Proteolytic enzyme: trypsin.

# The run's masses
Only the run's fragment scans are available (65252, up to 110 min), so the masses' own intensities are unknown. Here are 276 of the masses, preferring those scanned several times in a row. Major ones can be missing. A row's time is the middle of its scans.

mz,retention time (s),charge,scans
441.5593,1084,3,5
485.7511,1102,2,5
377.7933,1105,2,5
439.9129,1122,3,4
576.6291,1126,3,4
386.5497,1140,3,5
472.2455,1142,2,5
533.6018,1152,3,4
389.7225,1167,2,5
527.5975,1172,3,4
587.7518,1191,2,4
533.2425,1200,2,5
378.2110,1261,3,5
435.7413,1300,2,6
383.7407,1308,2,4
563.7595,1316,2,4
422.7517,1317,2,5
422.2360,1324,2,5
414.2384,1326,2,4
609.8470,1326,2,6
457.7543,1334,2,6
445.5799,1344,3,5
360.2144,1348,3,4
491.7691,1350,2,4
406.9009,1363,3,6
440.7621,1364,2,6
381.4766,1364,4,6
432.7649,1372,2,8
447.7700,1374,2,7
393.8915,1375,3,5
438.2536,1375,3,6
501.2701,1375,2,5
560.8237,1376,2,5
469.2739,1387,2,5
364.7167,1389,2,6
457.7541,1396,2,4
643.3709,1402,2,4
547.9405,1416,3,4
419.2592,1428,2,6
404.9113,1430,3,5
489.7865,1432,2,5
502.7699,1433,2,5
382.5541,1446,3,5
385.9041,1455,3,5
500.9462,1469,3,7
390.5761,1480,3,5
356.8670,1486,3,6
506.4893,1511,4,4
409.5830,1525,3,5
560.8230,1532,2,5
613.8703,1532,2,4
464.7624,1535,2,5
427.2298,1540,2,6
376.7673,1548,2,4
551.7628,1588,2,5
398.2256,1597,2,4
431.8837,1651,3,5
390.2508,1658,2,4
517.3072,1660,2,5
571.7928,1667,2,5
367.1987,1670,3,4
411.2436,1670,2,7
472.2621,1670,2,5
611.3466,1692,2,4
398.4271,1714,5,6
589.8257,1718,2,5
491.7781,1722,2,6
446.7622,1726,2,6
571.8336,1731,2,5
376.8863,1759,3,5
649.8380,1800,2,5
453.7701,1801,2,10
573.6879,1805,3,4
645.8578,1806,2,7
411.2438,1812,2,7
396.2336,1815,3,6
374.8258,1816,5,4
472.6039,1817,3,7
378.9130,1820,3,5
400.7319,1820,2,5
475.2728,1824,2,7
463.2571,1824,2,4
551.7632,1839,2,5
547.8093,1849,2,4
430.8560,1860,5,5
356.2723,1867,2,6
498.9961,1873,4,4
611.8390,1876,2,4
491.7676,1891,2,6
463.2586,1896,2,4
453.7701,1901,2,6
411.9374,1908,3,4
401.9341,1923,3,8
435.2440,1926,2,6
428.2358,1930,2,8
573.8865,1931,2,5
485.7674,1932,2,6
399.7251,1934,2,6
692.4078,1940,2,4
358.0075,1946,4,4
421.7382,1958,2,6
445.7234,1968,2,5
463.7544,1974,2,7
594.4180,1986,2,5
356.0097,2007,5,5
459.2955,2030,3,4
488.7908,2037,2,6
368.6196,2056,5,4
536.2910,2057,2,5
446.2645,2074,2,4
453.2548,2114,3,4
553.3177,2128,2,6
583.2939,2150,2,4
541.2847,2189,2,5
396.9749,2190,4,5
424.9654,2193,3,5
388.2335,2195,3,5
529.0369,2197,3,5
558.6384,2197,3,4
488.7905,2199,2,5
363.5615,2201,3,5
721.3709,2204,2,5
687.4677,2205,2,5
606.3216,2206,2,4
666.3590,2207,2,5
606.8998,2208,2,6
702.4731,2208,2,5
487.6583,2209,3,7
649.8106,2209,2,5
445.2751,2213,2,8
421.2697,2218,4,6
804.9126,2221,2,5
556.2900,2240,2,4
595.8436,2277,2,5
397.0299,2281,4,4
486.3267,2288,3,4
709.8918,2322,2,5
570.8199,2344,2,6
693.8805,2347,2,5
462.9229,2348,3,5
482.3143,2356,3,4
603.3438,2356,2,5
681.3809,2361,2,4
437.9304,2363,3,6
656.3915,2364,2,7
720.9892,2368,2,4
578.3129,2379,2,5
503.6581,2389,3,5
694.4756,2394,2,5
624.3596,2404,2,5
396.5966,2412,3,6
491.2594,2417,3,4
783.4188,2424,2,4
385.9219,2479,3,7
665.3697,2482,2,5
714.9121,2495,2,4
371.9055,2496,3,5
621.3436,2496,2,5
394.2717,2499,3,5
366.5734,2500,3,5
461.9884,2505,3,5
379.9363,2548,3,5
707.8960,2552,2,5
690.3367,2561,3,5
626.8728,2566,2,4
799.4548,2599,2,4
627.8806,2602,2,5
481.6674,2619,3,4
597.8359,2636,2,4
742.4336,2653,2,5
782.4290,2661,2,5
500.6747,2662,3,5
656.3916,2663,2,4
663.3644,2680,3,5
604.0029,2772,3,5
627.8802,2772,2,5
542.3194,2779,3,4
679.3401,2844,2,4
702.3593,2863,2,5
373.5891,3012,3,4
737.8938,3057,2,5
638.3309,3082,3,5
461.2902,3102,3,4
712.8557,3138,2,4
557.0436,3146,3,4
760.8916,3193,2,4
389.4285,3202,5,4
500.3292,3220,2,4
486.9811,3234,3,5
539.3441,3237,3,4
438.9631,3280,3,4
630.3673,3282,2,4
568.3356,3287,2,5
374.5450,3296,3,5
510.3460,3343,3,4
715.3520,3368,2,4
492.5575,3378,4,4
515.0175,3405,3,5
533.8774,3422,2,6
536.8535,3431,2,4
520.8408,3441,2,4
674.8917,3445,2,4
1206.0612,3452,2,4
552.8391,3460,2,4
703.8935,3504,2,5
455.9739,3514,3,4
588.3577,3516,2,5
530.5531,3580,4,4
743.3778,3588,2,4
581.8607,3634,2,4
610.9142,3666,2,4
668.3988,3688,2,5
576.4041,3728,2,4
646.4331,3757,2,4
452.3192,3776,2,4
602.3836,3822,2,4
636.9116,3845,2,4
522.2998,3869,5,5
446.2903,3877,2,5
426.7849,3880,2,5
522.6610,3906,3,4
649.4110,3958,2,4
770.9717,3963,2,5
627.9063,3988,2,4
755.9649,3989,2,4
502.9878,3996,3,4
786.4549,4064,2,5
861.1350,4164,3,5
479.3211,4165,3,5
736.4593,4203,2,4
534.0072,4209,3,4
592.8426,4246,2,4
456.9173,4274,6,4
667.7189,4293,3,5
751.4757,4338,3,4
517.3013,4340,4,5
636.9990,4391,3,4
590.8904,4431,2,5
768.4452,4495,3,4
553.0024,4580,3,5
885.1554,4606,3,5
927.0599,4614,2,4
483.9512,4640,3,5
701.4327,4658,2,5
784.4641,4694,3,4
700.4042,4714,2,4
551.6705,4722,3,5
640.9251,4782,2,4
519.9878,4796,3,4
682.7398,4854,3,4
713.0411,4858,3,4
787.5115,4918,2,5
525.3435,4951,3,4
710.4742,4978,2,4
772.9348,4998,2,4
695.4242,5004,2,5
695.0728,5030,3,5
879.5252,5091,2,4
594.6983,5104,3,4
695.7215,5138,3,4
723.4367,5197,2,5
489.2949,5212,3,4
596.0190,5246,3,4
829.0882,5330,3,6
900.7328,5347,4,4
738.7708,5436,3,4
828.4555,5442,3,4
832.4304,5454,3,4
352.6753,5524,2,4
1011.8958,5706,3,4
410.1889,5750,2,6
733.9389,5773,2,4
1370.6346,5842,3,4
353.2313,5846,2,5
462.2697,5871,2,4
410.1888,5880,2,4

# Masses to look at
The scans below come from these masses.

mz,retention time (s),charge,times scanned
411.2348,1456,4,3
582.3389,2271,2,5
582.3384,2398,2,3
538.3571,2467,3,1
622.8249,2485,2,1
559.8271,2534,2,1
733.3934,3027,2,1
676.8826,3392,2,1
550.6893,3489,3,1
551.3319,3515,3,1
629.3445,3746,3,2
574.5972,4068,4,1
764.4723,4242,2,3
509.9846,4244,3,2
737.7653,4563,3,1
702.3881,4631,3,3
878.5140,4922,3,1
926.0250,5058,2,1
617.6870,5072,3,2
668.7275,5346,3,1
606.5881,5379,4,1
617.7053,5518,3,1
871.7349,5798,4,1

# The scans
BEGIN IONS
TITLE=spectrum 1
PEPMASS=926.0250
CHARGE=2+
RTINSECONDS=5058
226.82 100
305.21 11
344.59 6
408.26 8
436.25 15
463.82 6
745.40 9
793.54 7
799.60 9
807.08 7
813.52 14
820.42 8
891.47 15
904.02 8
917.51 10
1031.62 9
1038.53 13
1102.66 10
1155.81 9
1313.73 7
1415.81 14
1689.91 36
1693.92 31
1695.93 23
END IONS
Marked peaks: [(813.52, "y_7"), (1031.62, "y_9"), (1102.66, "y_10"), (1415.81, "y_13"), (436.25, "b_1"), (820.42, "b_5"), (891.47, "b_6"), (1038.53, "b_7"), (408.26, "a_1"), (917.51, "precursor-NH3++"), (305.21, "whole tag")]
Call: [+304.2071]-MNQAAAFPLIITTR
Posterior probability: 90%

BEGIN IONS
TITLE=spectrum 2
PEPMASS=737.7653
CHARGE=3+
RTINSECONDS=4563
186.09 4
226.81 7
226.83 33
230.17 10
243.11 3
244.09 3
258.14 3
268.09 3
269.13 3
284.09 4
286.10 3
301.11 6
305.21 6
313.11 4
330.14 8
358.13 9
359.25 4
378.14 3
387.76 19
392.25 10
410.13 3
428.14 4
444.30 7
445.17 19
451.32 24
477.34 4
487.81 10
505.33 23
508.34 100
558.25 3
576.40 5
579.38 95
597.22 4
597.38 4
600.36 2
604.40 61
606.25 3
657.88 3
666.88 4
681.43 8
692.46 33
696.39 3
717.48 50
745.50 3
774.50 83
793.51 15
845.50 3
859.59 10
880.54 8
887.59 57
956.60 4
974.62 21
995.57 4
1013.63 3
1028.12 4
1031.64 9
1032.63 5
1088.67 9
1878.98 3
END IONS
Marked peaks: [(451.32, "y_1"), (508.34, "y_2"), (579.38, "y_3"), (692.46, "y_4"), (793.51, "y_5"), (880.54, "y_6"), (995.57, "y_7"), (392.25, "b_1"), (505.33, "b_2"), (604.40, "b_3"), (717.48, "b_4"), (774.50, "b_5"), (887.59, "b_6"), (974.62, "b_7"), (1031.64, "b_8"), (1088.67, "b_9"), (956.60, "b_7-H2O"), (1013.63, "b_8-H2O"), (477.34, "a_2"), (576.40, "a_3"), (859.59, "a_6"), (186.09, "int. GQ"), (243.11, "int. GGQ"), (244.09, "int. QD"), (258.14, "int. GIS"), (301.11, "int. GQD"), (330.14, "int. SGGQ"), (358.13, "int. GGQD"), (305.21, "whole tag")]
Call: [+304.2071]-SLVLGISGGQDSTLAGK[+304.2071]
Posterior probability: 99%

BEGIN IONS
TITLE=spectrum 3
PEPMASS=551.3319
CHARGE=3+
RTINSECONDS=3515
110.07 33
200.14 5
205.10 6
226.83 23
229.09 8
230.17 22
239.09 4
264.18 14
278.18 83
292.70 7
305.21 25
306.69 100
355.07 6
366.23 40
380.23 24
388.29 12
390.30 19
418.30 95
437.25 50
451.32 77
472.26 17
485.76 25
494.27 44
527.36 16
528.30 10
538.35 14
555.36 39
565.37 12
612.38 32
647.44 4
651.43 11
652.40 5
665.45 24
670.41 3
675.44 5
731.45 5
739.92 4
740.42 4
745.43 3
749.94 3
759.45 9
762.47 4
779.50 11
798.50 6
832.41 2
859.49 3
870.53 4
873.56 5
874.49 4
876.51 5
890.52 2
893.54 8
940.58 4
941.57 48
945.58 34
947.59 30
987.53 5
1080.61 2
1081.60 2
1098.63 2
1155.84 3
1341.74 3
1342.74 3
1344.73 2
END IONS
Marked peaks: [(451.32, "y_1"), (665.45, "y_3"), (779.50, "y_4"), (893.54, "y_5"), (418.30, "b_1"), (555.36, "b_2"), (278.18, "b_2++"), (612.38, "b_3"), (306.69, "b_3++"), (759.45, "b_4"), (380.23, "b_4++"), (437.25, "b_5++"), (987.53, "b_6"), (494.27, "b_6++"), (647.44, "y_3-H2O"), (762.47, "y_4-NH3"), (876.51, "y_5-NH3"), (1080.61, "y_7-NH3"), (485.76, "b_6-NH3++"), (390.30, "a_1"), (527.36, "a_2"), (731.45, "a_4"), (205.10, "int. GF"), (229.09, "int. NN"), (110.07, "Imm-H"), (305.21, "whole tag")]
Call: [+304.2071]-LHGFNNLTK[+304.2071]
Posterior probability: 99%

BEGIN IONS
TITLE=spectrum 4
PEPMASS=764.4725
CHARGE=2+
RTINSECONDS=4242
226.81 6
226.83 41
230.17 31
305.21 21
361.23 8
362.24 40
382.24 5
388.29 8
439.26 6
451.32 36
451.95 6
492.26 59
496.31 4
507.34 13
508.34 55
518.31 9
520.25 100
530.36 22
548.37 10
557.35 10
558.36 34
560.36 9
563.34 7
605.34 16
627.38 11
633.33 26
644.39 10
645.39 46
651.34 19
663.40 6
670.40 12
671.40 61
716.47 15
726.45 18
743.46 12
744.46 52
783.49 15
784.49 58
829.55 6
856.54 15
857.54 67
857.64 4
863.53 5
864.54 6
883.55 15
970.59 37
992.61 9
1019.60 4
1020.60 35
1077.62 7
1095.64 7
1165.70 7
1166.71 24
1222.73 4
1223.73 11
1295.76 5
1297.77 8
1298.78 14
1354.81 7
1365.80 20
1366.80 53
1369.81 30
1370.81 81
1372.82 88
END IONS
Marked peaks: [(451.32, "y_1"), (508.34, "y_2"), (671.40, "y_3"), (784.49, "y_4"), (883.55, "y_5"), (970.59, "y_6"), (1166.71, "y_8"), (362.24, "b_1"), (558.36, "b_3"), (645.39, "b_4"), (744.46, "b_5"), (857.54, "b_6"), (1020.60, "b_7"), (1077.62, "b_8"), (627.38, "b_4-H2O"), (726.45, "b_5-H2O"), (530.36, "a_3"), (716.47, "a_5"), (829.55, "a_6"), (992.61, "a_7"), (496.31, "int. PVSVL"), (305.21, "whole tag")]
Call: [+304.2071]-GPVSVLYGK[+304.2071]
Posterior probability: 99%

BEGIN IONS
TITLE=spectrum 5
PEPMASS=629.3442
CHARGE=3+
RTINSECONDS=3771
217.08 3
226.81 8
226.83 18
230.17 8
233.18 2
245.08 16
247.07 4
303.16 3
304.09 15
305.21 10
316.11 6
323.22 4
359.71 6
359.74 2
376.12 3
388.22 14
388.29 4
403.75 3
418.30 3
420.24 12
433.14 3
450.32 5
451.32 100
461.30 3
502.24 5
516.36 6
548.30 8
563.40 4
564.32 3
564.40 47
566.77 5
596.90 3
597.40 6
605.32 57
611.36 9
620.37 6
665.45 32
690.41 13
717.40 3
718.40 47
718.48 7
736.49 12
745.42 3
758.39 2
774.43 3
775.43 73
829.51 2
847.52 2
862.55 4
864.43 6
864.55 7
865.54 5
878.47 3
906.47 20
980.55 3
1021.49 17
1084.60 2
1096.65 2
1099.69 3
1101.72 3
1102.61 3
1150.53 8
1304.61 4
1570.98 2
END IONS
Marked peaks: [(451.32, "y_1"), (564.40, "y_2"), (665.45, "y_3"), (736.49, "y_4"), (865.54, "y_5"), (980.55, "y_6"), (420.24, "b_1"), (548.30, "b_2"), (605.32, "b_3"), (718.40, "b_4"), (775.43, "b_5"), (906.47, "b_6"), (1021.49, "b_7"), (1150.53, "b_8"), (718.48, "y_4-H2O"), (359.74, "y_4-H2O++"), (847.52, "y_5-H2O"), (758.39, "b_5-NH3"), (1304.61, "b_10-H2O"), (690.41, "a_4"), (878.47, "a_6"), (217.08, "int. DE-CO"), (245.08, "int. DE"), (247.07, "int. MD"), (304.09, "int. GMD"), (316.11, "int. DEA"), (376.12, "int. MDE"), (433.14, "int. GMDE"), (305.21, "whole tag")]
Call: [+304.2071]-DQGLGMDEATLK[+304.2071]
Posterior probability: 99%

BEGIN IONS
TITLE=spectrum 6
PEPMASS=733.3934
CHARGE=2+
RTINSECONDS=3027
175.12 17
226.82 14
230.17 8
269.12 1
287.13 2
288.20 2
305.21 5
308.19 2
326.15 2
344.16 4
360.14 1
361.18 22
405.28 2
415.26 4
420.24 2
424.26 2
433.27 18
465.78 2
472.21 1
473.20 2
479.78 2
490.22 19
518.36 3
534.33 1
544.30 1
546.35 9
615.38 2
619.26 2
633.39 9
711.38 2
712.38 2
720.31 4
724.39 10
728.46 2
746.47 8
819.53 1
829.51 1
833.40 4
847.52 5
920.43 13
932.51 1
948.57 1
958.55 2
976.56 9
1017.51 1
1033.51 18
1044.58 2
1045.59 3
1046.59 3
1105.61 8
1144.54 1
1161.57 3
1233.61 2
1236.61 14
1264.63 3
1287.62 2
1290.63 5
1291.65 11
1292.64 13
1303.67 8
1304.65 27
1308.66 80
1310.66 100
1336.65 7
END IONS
Marked peaks: [(175.12, "y_1"), (361.18, "y_3"), (490.22, "y_4"), (619.26, "y_5"), (720.31, "y_6"), (833.40, "y_7"), (920.43, "y_8"), (1033.51, "y_9"), (433.27, "b_1"), (546.35, "b_2"), (633.39, "b_3"), (746.47, "b_4"), (847.52, "b_5"), (976.56, "b_6"), (1105.61, "b_7"), (287.13, "y_2-NH3"), (344.16, "y_3-NH3"), (472.21, "y_4-H2O"), (473.20, "y_4-NH3"), (615.38, "b_3-H2O"), (728.46, "b_4-H2O"), (829.51, "b_5-H2O"), (958.55, "b_6-H2O"), (405.28, "a_1"), (518.36, "a_2"), (724.39, "precursor-H2O++"), (360.14, "int. TEE"), (305.21, "whole tag")]
Call: [+304.2071]-QLSLTEEGER
Posterior probability: 99%

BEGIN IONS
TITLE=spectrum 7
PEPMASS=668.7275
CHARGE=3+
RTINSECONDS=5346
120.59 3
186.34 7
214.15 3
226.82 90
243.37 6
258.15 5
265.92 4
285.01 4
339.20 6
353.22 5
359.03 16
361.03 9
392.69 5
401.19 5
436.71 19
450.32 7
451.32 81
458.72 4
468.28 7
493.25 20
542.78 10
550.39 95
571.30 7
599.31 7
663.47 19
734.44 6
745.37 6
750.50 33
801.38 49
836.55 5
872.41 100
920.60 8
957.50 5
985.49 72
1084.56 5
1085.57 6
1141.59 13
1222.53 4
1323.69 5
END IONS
Marked peaks: [(451.32, "y_1"), (550.39, "y_2"), (663.47, "y_3"), (750.50, "y_4"), (920.60, "y_6"), (468.28, "b_1"), (599.31, "b_2"), (801.38, "b_4"), (872.41, "b_5"), (985.49, "b_6"), (1084.56, "b_7"), (1141.59, "b_8"), (1323.69, "b_10-H2O"), (957.50, "a_6"), (258.15, "int. GLS"), (1085.57, "b_7 M+1")]
Call: [+304.2071]-YMSDALVGLSLVK[+304.2071]
Posterior probability: 99%

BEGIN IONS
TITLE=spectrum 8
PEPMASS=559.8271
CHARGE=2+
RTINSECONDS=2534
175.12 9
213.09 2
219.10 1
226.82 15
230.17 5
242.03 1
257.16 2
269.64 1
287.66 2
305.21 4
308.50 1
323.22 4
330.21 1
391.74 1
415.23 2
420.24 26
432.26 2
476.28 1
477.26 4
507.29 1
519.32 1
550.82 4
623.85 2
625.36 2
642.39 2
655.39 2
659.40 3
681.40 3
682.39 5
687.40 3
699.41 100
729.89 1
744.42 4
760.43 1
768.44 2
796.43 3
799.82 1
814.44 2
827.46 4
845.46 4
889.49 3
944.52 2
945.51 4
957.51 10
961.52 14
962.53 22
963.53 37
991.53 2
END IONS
Marked peaks: [(175.12, "y_1"), (432.26, "y_4"), (642.39, "y_6"), (699.41, "y_7"), (420.24, "b_1"), (477.26, "b_2"), (687.40, "b_4"), (744.42, "b_5"), (845.46, "b_6"), (257.16, "y_2-NH3"), (415.23, "y_4-NH3"), (625.36, "y_6-NH3"), (681.40, "y_7-H2O"), (682.39, "y_7-NH3"), (827.46, "b_6-H2O"), (659.40, "a_4"), (550.82, "precursor-H2O++"), (305.21, "whole tag")]
Call: [+304.2071]-N[+0.9840]GPIGTVR
Posterior probability: 99%

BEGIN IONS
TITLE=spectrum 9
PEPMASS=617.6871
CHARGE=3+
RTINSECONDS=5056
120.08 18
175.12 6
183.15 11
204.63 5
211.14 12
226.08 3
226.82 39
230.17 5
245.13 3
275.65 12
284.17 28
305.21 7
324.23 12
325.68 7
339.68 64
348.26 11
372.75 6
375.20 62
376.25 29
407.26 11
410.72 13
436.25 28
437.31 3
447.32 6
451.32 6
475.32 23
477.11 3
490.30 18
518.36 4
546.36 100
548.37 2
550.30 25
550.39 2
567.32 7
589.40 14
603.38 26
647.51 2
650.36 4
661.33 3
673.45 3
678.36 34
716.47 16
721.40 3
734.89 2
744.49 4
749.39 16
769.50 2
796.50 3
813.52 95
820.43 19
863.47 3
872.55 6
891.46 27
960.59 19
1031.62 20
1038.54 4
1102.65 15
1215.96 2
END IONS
Same neutral mass as scan 1, at another charge and at about the same time. Recurring here: scan 1's b_1, b_5, b_6, b_7, y_7, y_9 and y_10.
Marked peaks: [(175.12, "y_1"), (490.30, "y_4"), (603.38, "y_5"), (716.47, "y_6"), (813.52, "y_7"), (407.26, "y_7++"), (960.59, "y_8"), (1031.62, "y_9"), (1102.65, "y_10"), (436.25, "b_1"), (550.30, "b_2"), (678.36, "b_3"), (749.39, "b_4"), (820.43, "b_5"), (891.46, "b_6"), (1038.54, "b_7"), (796.50, "y_7-NH3"), (661.33, "b_3-NH3"), (650.36, "a_3"), (721.40, "a_4"), (863.47, "a_6"), (183.15, "int. PL-CO"), (211.14, "int. PL"), (245.13, "int. FP"), (324.23, "int. PLI"), (437.31, "int. PLII"), (120.08, "Imm-F"), (305.21, "whole tag")]
Call: [+304.2071]-MNQAAAFPLIITTR
Posterior probability: 99%

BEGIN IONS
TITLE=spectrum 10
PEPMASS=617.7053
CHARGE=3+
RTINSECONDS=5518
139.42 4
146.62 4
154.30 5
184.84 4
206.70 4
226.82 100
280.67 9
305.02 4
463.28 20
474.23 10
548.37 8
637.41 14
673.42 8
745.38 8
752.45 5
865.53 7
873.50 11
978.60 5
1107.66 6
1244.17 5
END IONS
Marked peaks: [(637.41, "y_5"), (752.45, "y_6"), (865.53, "y_7"), (978.60, "y_8"), (1107.66, "y_9"), (463.28, "b_2"), (673.42, "b_4"), (873.50, "b_6")]
Call: [+304.2071]-SAPLAEIIDHIIVR
Posterior probability: 99%

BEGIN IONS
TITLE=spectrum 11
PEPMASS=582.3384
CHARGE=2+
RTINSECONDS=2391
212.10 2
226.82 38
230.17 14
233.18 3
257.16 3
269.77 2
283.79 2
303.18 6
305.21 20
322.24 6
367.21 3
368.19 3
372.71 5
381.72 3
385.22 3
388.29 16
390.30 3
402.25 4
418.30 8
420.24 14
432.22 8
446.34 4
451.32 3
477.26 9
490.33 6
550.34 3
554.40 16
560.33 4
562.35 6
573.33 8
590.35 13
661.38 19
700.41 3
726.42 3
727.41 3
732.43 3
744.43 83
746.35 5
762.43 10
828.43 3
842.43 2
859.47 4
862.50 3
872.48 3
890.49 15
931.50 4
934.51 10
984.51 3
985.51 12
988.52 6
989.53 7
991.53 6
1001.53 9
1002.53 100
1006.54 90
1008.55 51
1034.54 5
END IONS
Marked peaks: [(402.25, "y_3"), (744.43, "y_7"), (420.24, "b_1"), (477.26, "b_2"), (590.35, "b_3"), (661.38, "b_4"), (762.43, "b_5"), (890.49, "b_6"), (257.16, "y_2-NH3"), (385.22, "y_3-NH3"), (726.42, "y_7-H2O"), (727.41, "y_7-NH3"), (872.48, "b_6-H2O"), (562.35, "a_3"), (573.33, "precursor-H2O++"), (305.21, "whole tag")]
Call: [+304.2071]-DGIATQVR
Posterior probability: 98%

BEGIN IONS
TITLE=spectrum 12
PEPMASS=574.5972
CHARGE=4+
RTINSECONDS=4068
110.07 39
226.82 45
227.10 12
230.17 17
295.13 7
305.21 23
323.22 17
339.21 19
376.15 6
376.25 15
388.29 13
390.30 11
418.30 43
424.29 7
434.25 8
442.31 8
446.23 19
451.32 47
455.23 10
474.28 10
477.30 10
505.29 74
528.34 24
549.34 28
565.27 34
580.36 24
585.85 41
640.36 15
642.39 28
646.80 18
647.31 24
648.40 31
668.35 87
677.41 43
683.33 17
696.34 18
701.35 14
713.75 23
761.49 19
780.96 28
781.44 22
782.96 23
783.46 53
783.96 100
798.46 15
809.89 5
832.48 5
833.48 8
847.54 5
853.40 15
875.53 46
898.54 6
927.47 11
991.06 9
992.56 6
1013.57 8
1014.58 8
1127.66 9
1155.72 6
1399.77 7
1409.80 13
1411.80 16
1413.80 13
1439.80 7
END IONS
Marked peaks: [(451.32, "y_1"), (442.31, "y_2++"), (528.34, "y_4++"), (585.85, "y_5++"), (642.39, "y_6++"), (474.28, "y_7+++"), (418.30, "b_1"), (549.34, "b_2"), (648.40, "b_3"), (761.49, "b_4"), (875.53, "b_5"), (640.36, "b_9-H2O++"), (390.30, "a_1"), (847.54, "a_5"), (110.07, "Imm-H"), (305.21, "whole tag")]
Call: [+304.2071]-IMVLNHLDGDK[+304.2071]K[+304.2071]
Posterior probability: 99%

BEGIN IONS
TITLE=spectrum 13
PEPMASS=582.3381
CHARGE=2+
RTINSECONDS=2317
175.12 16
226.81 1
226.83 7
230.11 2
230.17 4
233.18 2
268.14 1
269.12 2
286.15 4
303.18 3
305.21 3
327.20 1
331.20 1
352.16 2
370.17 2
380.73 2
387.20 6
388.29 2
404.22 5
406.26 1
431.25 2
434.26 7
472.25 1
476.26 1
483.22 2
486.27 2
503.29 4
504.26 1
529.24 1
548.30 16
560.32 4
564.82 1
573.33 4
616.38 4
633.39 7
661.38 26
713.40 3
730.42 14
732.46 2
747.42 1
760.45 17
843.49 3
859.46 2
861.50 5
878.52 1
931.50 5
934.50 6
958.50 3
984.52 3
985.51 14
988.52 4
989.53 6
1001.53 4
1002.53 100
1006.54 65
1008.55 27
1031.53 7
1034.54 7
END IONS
Marked peaks: [(175.12, "y_1"), (303.18, "y_2"), (404.22, "y_3"), (503.29, "y_4"), (616.38, "y_5"), (730.42, "y_6"), (434.26, "b_1"), (548.30, "b_2"), (661.38, "b_3"), (760.45, "b_4"), (861.50, "b_5"), (286.15, "y_2-NH3"), (387.20, "y_3-NH3"), (486.27, "y_4-NH3"), (713.40, "y_6-NH3"), (843.49, "b_5-H2O"), (406.26, "a_1"), (633.39, "a_3"), (732.46, "a_4"), (573.33, "precursor-H2O++"), (327.20, "int. NIV"), (305.21, "whole tag")]
Call: [+304.2071]-ENIVTQR
Posterior probability: 99%

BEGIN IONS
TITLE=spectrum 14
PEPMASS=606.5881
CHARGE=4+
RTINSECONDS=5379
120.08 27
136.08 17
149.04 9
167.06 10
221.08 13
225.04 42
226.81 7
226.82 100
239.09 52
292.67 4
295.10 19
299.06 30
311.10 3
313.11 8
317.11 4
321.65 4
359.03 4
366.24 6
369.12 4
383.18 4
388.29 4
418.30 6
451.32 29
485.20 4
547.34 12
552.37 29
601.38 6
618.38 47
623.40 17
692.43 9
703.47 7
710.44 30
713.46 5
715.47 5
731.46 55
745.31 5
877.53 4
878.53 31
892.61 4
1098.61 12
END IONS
Marked peaks: [(451.32, "y_1"), (552.37, "y_2"), (623.40, "y_3"), (710.44, "y_4"), (418.30, "b_1"), (547.34, "b_2"), (618.38, "b_3"), (731.46, "b_4"), (878.53, "b_5"), (1098.61, "b_7"), (692.43, "y_4-H2O"), (703.47, "a_4"), (317.11, "int. GSDG"), (120.08, "Imm-F"), (136.08, "Imm-Y")]
Call: [+304.2071]-LEALFYGLGSDGSVSATK[+304.2071]
Posterior probability: 99%

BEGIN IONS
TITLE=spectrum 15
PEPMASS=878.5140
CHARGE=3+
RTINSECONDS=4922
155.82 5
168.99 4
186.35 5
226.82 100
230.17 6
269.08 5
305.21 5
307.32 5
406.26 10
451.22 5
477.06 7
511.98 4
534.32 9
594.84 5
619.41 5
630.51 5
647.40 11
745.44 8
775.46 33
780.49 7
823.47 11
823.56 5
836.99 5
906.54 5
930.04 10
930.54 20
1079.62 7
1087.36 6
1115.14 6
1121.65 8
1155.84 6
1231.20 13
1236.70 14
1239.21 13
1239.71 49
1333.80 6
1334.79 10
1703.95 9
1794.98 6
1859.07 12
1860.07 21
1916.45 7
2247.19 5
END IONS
Marked peaks: [(823.47, "y_5"), (1121.65, "y_8"), (1333.80, "y_10"), (780.49, "y_12++"), (1859.07, "y_15"), (930.04, "y_15++"), (406.26, "b_1"), (534.32, "b_3"), (647.40, "b_4"), (775.46, "b_5"), (619.41, "a_4"), (305.21, "whole tag"), (930.54, "y_15++ M+1"), (1334.79, "y_10 M+1"), (1860.07, "y_15 M+1")]
Call: [+304.2071]-TAGLQPSDLIIVAARPSMGK[+304.2071]
Posterior probability: 90%

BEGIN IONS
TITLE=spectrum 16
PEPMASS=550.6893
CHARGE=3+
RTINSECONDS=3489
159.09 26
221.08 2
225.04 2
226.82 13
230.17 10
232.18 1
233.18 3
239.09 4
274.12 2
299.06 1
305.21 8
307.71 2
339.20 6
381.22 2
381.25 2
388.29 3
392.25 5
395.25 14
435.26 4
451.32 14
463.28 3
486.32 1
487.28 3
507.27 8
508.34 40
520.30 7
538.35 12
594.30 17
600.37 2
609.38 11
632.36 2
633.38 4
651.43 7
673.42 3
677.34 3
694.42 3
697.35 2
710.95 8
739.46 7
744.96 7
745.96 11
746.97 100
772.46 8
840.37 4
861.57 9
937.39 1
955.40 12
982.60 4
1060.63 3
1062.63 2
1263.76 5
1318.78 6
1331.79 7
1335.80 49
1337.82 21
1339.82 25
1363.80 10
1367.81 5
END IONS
Marked peaks: [(451.32, "y_1"), (538.35, "y_2"), (651.43, "y_3"), (861.57, "y_5"), (392.25, "b_1"), (463.28, "b_2"), (520.30, "b_3"), (633.38, "b_4"), (395.25, "b_5++"), (600.37, "b_9++"), (772.46, "b_5-NH3"), (435.26, "b_6-NH3++"), (982.60, "b_7-NH3"), (305.21, "whole tag")]
Call: [+304.2071]-SAGLRPIISK[+304.2071]
Posterior probability: 99%
Likely co-fragmented peptide: [+304.2071]-SDSMDDWGK[+304.2071], 3+, precursor 550.28. Ions: b_2 507.27, y_2 508.34, b_3 594.30, y_3 694.42, b_5 840.37, b_6 955.40

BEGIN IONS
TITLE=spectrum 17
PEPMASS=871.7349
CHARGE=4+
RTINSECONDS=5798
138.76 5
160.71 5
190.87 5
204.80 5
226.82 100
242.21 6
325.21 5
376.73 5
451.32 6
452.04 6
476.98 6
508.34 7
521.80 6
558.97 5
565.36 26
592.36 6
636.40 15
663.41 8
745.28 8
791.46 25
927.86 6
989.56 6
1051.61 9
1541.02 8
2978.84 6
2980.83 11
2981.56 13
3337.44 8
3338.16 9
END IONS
Marked peaks: [(451.32, "y_1"), (508.34, "y_2"), (565.36, "y_3"), (636.40, "y_4"), (1051.61, "y_9"), (592.36, "b_3"), (663.41, "b_4"), (791.46, "b_5"), (989.56, "b_7")]
Call: [+304.2071]-LSSAQPTAGTGYELDAIAAVVLGGTSLAGGK[+304.2071]
Posterior probability: 90%

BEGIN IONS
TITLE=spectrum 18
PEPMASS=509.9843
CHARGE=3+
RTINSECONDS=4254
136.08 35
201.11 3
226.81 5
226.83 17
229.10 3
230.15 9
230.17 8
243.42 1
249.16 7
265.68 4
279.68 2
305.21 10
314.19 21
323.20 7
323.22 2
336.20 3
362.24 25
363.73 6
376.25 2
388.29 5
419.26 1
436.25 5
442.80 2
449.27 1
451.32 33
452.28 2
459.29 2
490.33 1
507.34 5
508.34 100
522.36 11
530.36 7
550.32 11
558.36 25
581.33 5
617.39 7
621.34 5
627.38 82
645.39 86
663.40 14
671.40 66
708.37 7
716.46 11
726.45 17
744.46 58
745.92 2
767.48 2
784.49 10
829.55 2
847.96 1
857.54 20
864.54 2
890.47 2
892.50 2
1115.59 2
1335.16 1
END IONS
The same neutral mass as scan 4, in a different charge state and at about the same time. Recurring here: that scan's b_3, b_4, b_5, b_6, y_1, y_2, y_3 and y_4.
Marked peaks: [(451.32, "y_1"), (508.34, "y_2"), (671.40, "y_3"), (336.20, "y_3++"), (784.49, "y_4"), (362.24, "b_1"), (459.29, "b_2"), (558.36, "b_3"), (645.39, "b_4"), (744.46, "b_5"), (857.54, "b_6"), (490.33, "y_2-H2O"), (627.38, "b_4-H2O"), (726.45, "b_5-H2O"), (530.36, "a_3"), (617.39, "a_4"), (716.46, "a_5"), (136.08, "Imm-Y"), (305.21, "whole tag")]
Call: [+304.2071]-GPVSVLYGK[+304.2071]
Posterior probability: 99%

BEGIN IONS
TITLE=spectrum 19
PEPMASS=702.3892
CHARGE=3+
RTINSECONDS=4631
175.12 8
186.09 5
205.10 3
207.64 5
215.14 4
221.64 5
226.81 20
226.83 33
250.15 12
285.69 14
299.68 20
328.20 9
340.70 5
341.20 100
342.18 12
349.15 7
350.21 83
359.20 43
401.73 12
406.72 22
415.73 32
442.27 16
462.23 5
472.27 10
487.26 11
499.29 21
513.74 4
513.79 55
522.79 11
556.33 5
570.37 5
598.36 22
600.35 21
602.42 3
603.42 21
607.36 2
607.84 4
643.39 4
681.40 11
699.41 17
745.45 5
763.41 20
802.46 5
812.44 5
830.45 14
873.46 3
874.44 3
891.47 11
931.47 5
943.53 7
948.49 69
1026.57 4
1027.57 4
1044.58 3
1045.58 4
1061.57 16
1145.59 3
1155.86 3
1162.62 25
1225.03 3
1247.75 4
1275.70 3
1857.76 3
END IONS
Marked peaks: [(175.12, "y_1"), (359.20, "y_3"), (487.26, "y_4"), (600.35, "y_5"), (763.41, "y_6"), (891.47, "y_7"), (948.49, "y_8"), (1061.57, "y_9"), (1162.62, "y_10"), (1275.70, "y_11"), (442.27, "b_1"), (221.64, "b_1++"), (499.29, "b_2"), (250.15, "b_2++"), (598.36, "b_3"), (299.68, "b_3++"), (699.41, "b_4"), (350.21, "b_4++"), (830.45, "b_5"), (415.73, "b_5++"), (943.53, "b_6"), (472.27, "b_6++"), (1044.58, "b_7"), (522.79, "b_7++"), (607.84, "b_9++"), (342.18, "y_3-NH3"), (873.46, "y_7-H2O"), (874.44, "y_7-NH3"), (931.47, "y_8-NH3"), (1145.59, "y_10-NH3"), (681.40, "b_4-H2O"), (341.20, "b_4-H2O++"), (812.44, "b_5-H2O"), (406.72, "b_5-H2O++"), (1026.57, "b_7-H2O"), (513.79, "b_7-H2O++"), (570.37, "a_3"), (802.46, "a_5"), (186.09, "int. GQ"), (215.14, "int. LT"), (349.15, "int. GQY"), (462.23, "int. LGQY"), (1027.57, "b_7-H2O M+1"), (1045.58, "b_7 M+1")]
Call: [+304.2071]-HGVTMLTLGQYLQPSR
Posterior probability: 99%

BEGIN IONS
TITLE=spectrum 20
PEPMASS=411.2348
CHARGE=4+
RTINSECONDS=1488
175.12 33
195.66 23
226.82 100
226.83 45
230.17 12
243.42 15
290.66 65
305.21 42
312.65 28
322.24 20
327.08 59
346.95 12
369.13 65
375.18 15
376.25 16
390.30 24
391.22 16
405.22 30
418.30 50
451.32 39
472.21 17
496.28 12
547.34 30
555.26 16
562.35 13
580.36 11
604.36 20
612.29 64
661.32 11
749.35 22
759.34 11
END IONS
Marked peaks: no assignments
Call: no reliable match

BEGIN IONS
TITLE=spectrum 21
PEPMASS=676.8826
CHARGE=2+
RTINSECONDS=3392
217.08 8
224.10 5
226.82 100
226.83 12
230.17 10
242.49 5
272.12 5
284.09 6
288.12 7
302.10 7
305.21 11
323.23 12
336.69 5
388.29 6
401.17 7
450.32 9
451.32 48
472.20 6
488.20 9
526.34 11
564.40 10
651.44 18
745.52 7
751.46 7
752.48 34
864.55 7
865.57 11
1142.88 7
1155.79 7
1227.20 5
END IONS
Marked peaks: [(451.32, "y_1"), (564.40, "y_2"), (651.44, "y_3"), (752.48, "y_4"), (865.57, "y_5"), (217.08, "b_2"), (288.12, "b_3"), (488.20, "b_5"), (272.12, "int. AEA"), (305.21, "whole tag")]
Call: TDAEALTSLK[+304.2071]
Posterior probability: 99%

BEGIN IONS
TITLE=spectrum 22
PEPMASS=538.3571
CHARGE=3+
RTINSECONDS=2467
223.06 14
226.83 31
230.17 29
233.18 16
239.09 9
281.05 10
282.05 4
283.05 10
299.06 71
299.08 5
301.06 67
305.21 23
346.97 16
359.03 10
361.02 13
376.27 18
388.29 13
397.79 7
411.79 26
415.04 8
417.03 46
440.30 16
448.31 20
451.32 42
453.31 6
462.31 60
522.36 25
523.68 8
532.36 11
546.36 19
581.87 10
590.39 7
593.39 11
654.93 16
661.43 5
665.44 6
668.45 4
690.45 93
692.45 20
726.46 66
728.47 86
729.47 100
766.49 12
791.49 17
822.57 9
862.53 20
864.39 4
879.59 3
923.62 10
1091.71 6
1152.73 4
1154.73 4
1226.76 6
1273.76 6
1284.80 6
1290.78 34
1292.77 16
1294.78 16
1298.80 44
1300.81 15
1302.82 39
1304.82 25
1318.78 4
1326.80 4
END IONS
Marked peaks: [(451.32, "y_1"), (522.36, "y_2"), (593.39, "y_3"), (690.45, "y_4"), (923.62, "b_3"), (462.31, "b_3++"), (1091.71, "b_5"), (546.36, "b_5++"), (581.87, "b_6++"), (453.31, "b_3-H2O++"), (532.36, "precursor-H2O+++"), (305.21, "whole tag")]
Call: [+304.2071]-SVK[+304.2071]PAAK[+304.2071]
Posterior probability: 90%

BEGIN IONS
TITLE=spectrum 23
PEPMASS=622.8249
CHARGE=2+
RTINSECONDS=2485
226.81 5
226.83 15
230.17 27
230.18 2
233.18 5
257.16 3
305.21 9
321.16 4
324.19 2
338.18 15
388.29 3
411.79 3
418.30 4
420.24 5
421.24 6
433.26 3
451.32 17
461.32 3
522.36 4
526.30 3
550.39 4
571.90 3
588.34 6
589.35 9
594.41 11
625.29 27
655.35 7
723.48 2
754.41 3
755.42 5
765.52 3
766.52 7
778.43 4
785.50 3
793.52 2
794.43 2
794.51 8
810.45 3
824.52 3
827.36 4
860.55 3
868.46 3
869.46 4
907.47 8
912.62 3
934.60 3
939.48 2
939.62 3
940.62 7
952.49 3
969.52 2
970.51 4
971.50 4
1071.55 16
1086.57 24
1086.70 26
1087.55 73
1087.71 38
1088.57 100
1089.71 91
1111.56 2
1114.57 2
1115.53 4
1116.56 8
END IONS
Marked peaks: [(338.18, "y_2"), (625.29, "y_5"), (827.36, "y_7"), (418.30, "b_1"), (778.43, "b_5"), (907.47, "b_6"), (321.16, "y_2-NH3"), (305.21, "whole tag")]
Call: [+304.2071]-LSDGTEYR
Posterior probability: 90%

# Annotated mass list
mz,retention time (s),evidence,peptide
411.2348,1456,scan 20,unknown
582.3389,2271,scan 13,[+304.2071]-ENIVTQR
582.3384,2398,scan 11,[+304.2071]-DGIATQVR
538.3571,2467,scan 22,[+304.2071]-SVK[+304.2071]PAAK[+304.2071]
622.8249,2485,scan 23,[+304.2071]-LSDGTEYR
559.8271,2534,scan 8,[+304.2071]-N[+0.9840]GPIGTVR
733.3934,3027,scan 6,[+304.2071]-QLSLTEEGER
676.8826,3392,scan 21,TDAEALTSLK[+304.2071]
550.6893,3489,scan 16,[+304.2071]-SAGLRPIISK[+304.2071]
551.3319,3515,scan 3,[+304.2071]-LHGFNNLTK[+304.2071]
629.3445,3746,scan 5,[+304.2071]-DQGLGMDEATLK[+304.2071]
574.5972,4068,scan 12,[+304.2071]-IMVLNHLDGDK[+304.2071]K[+304.2071]
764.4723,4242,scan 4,[+304.2071]-GPVSVLYGK[+304.2071]
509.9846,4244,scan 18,[+304.2071]-GPVSVLYGK[+304.2071]
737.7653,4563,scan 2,[+304.2071]-SLVLGISGGQDSTLAGK[+304.2071]
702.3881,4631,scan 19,[+304.2071]-HGVTMLTLGQYLQPSR
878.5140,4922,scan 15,[+304.2071]-TAGLQPSDLIIVAARPSMGK[+304.2071]
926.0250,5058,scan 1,[+304.2071]-MNQAAAFPLIITTR
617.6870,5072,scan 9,[+304.2071]-MNQAAAFPLIITTR
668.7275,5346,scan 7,[+304.2071]-YMSDALVGLSLVK[+304.2071]
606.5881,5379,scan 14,[+304.2071]-LEALFYGLGSDGSVSATK[+304.2071]
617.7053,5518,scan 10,[+304.2071]-SAPLAEIIDHIIVR
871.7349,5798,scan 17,[+304.2071]-LSSAQPTAGTGYELDAIAAVVLGGTSLAGGK[+304.2071]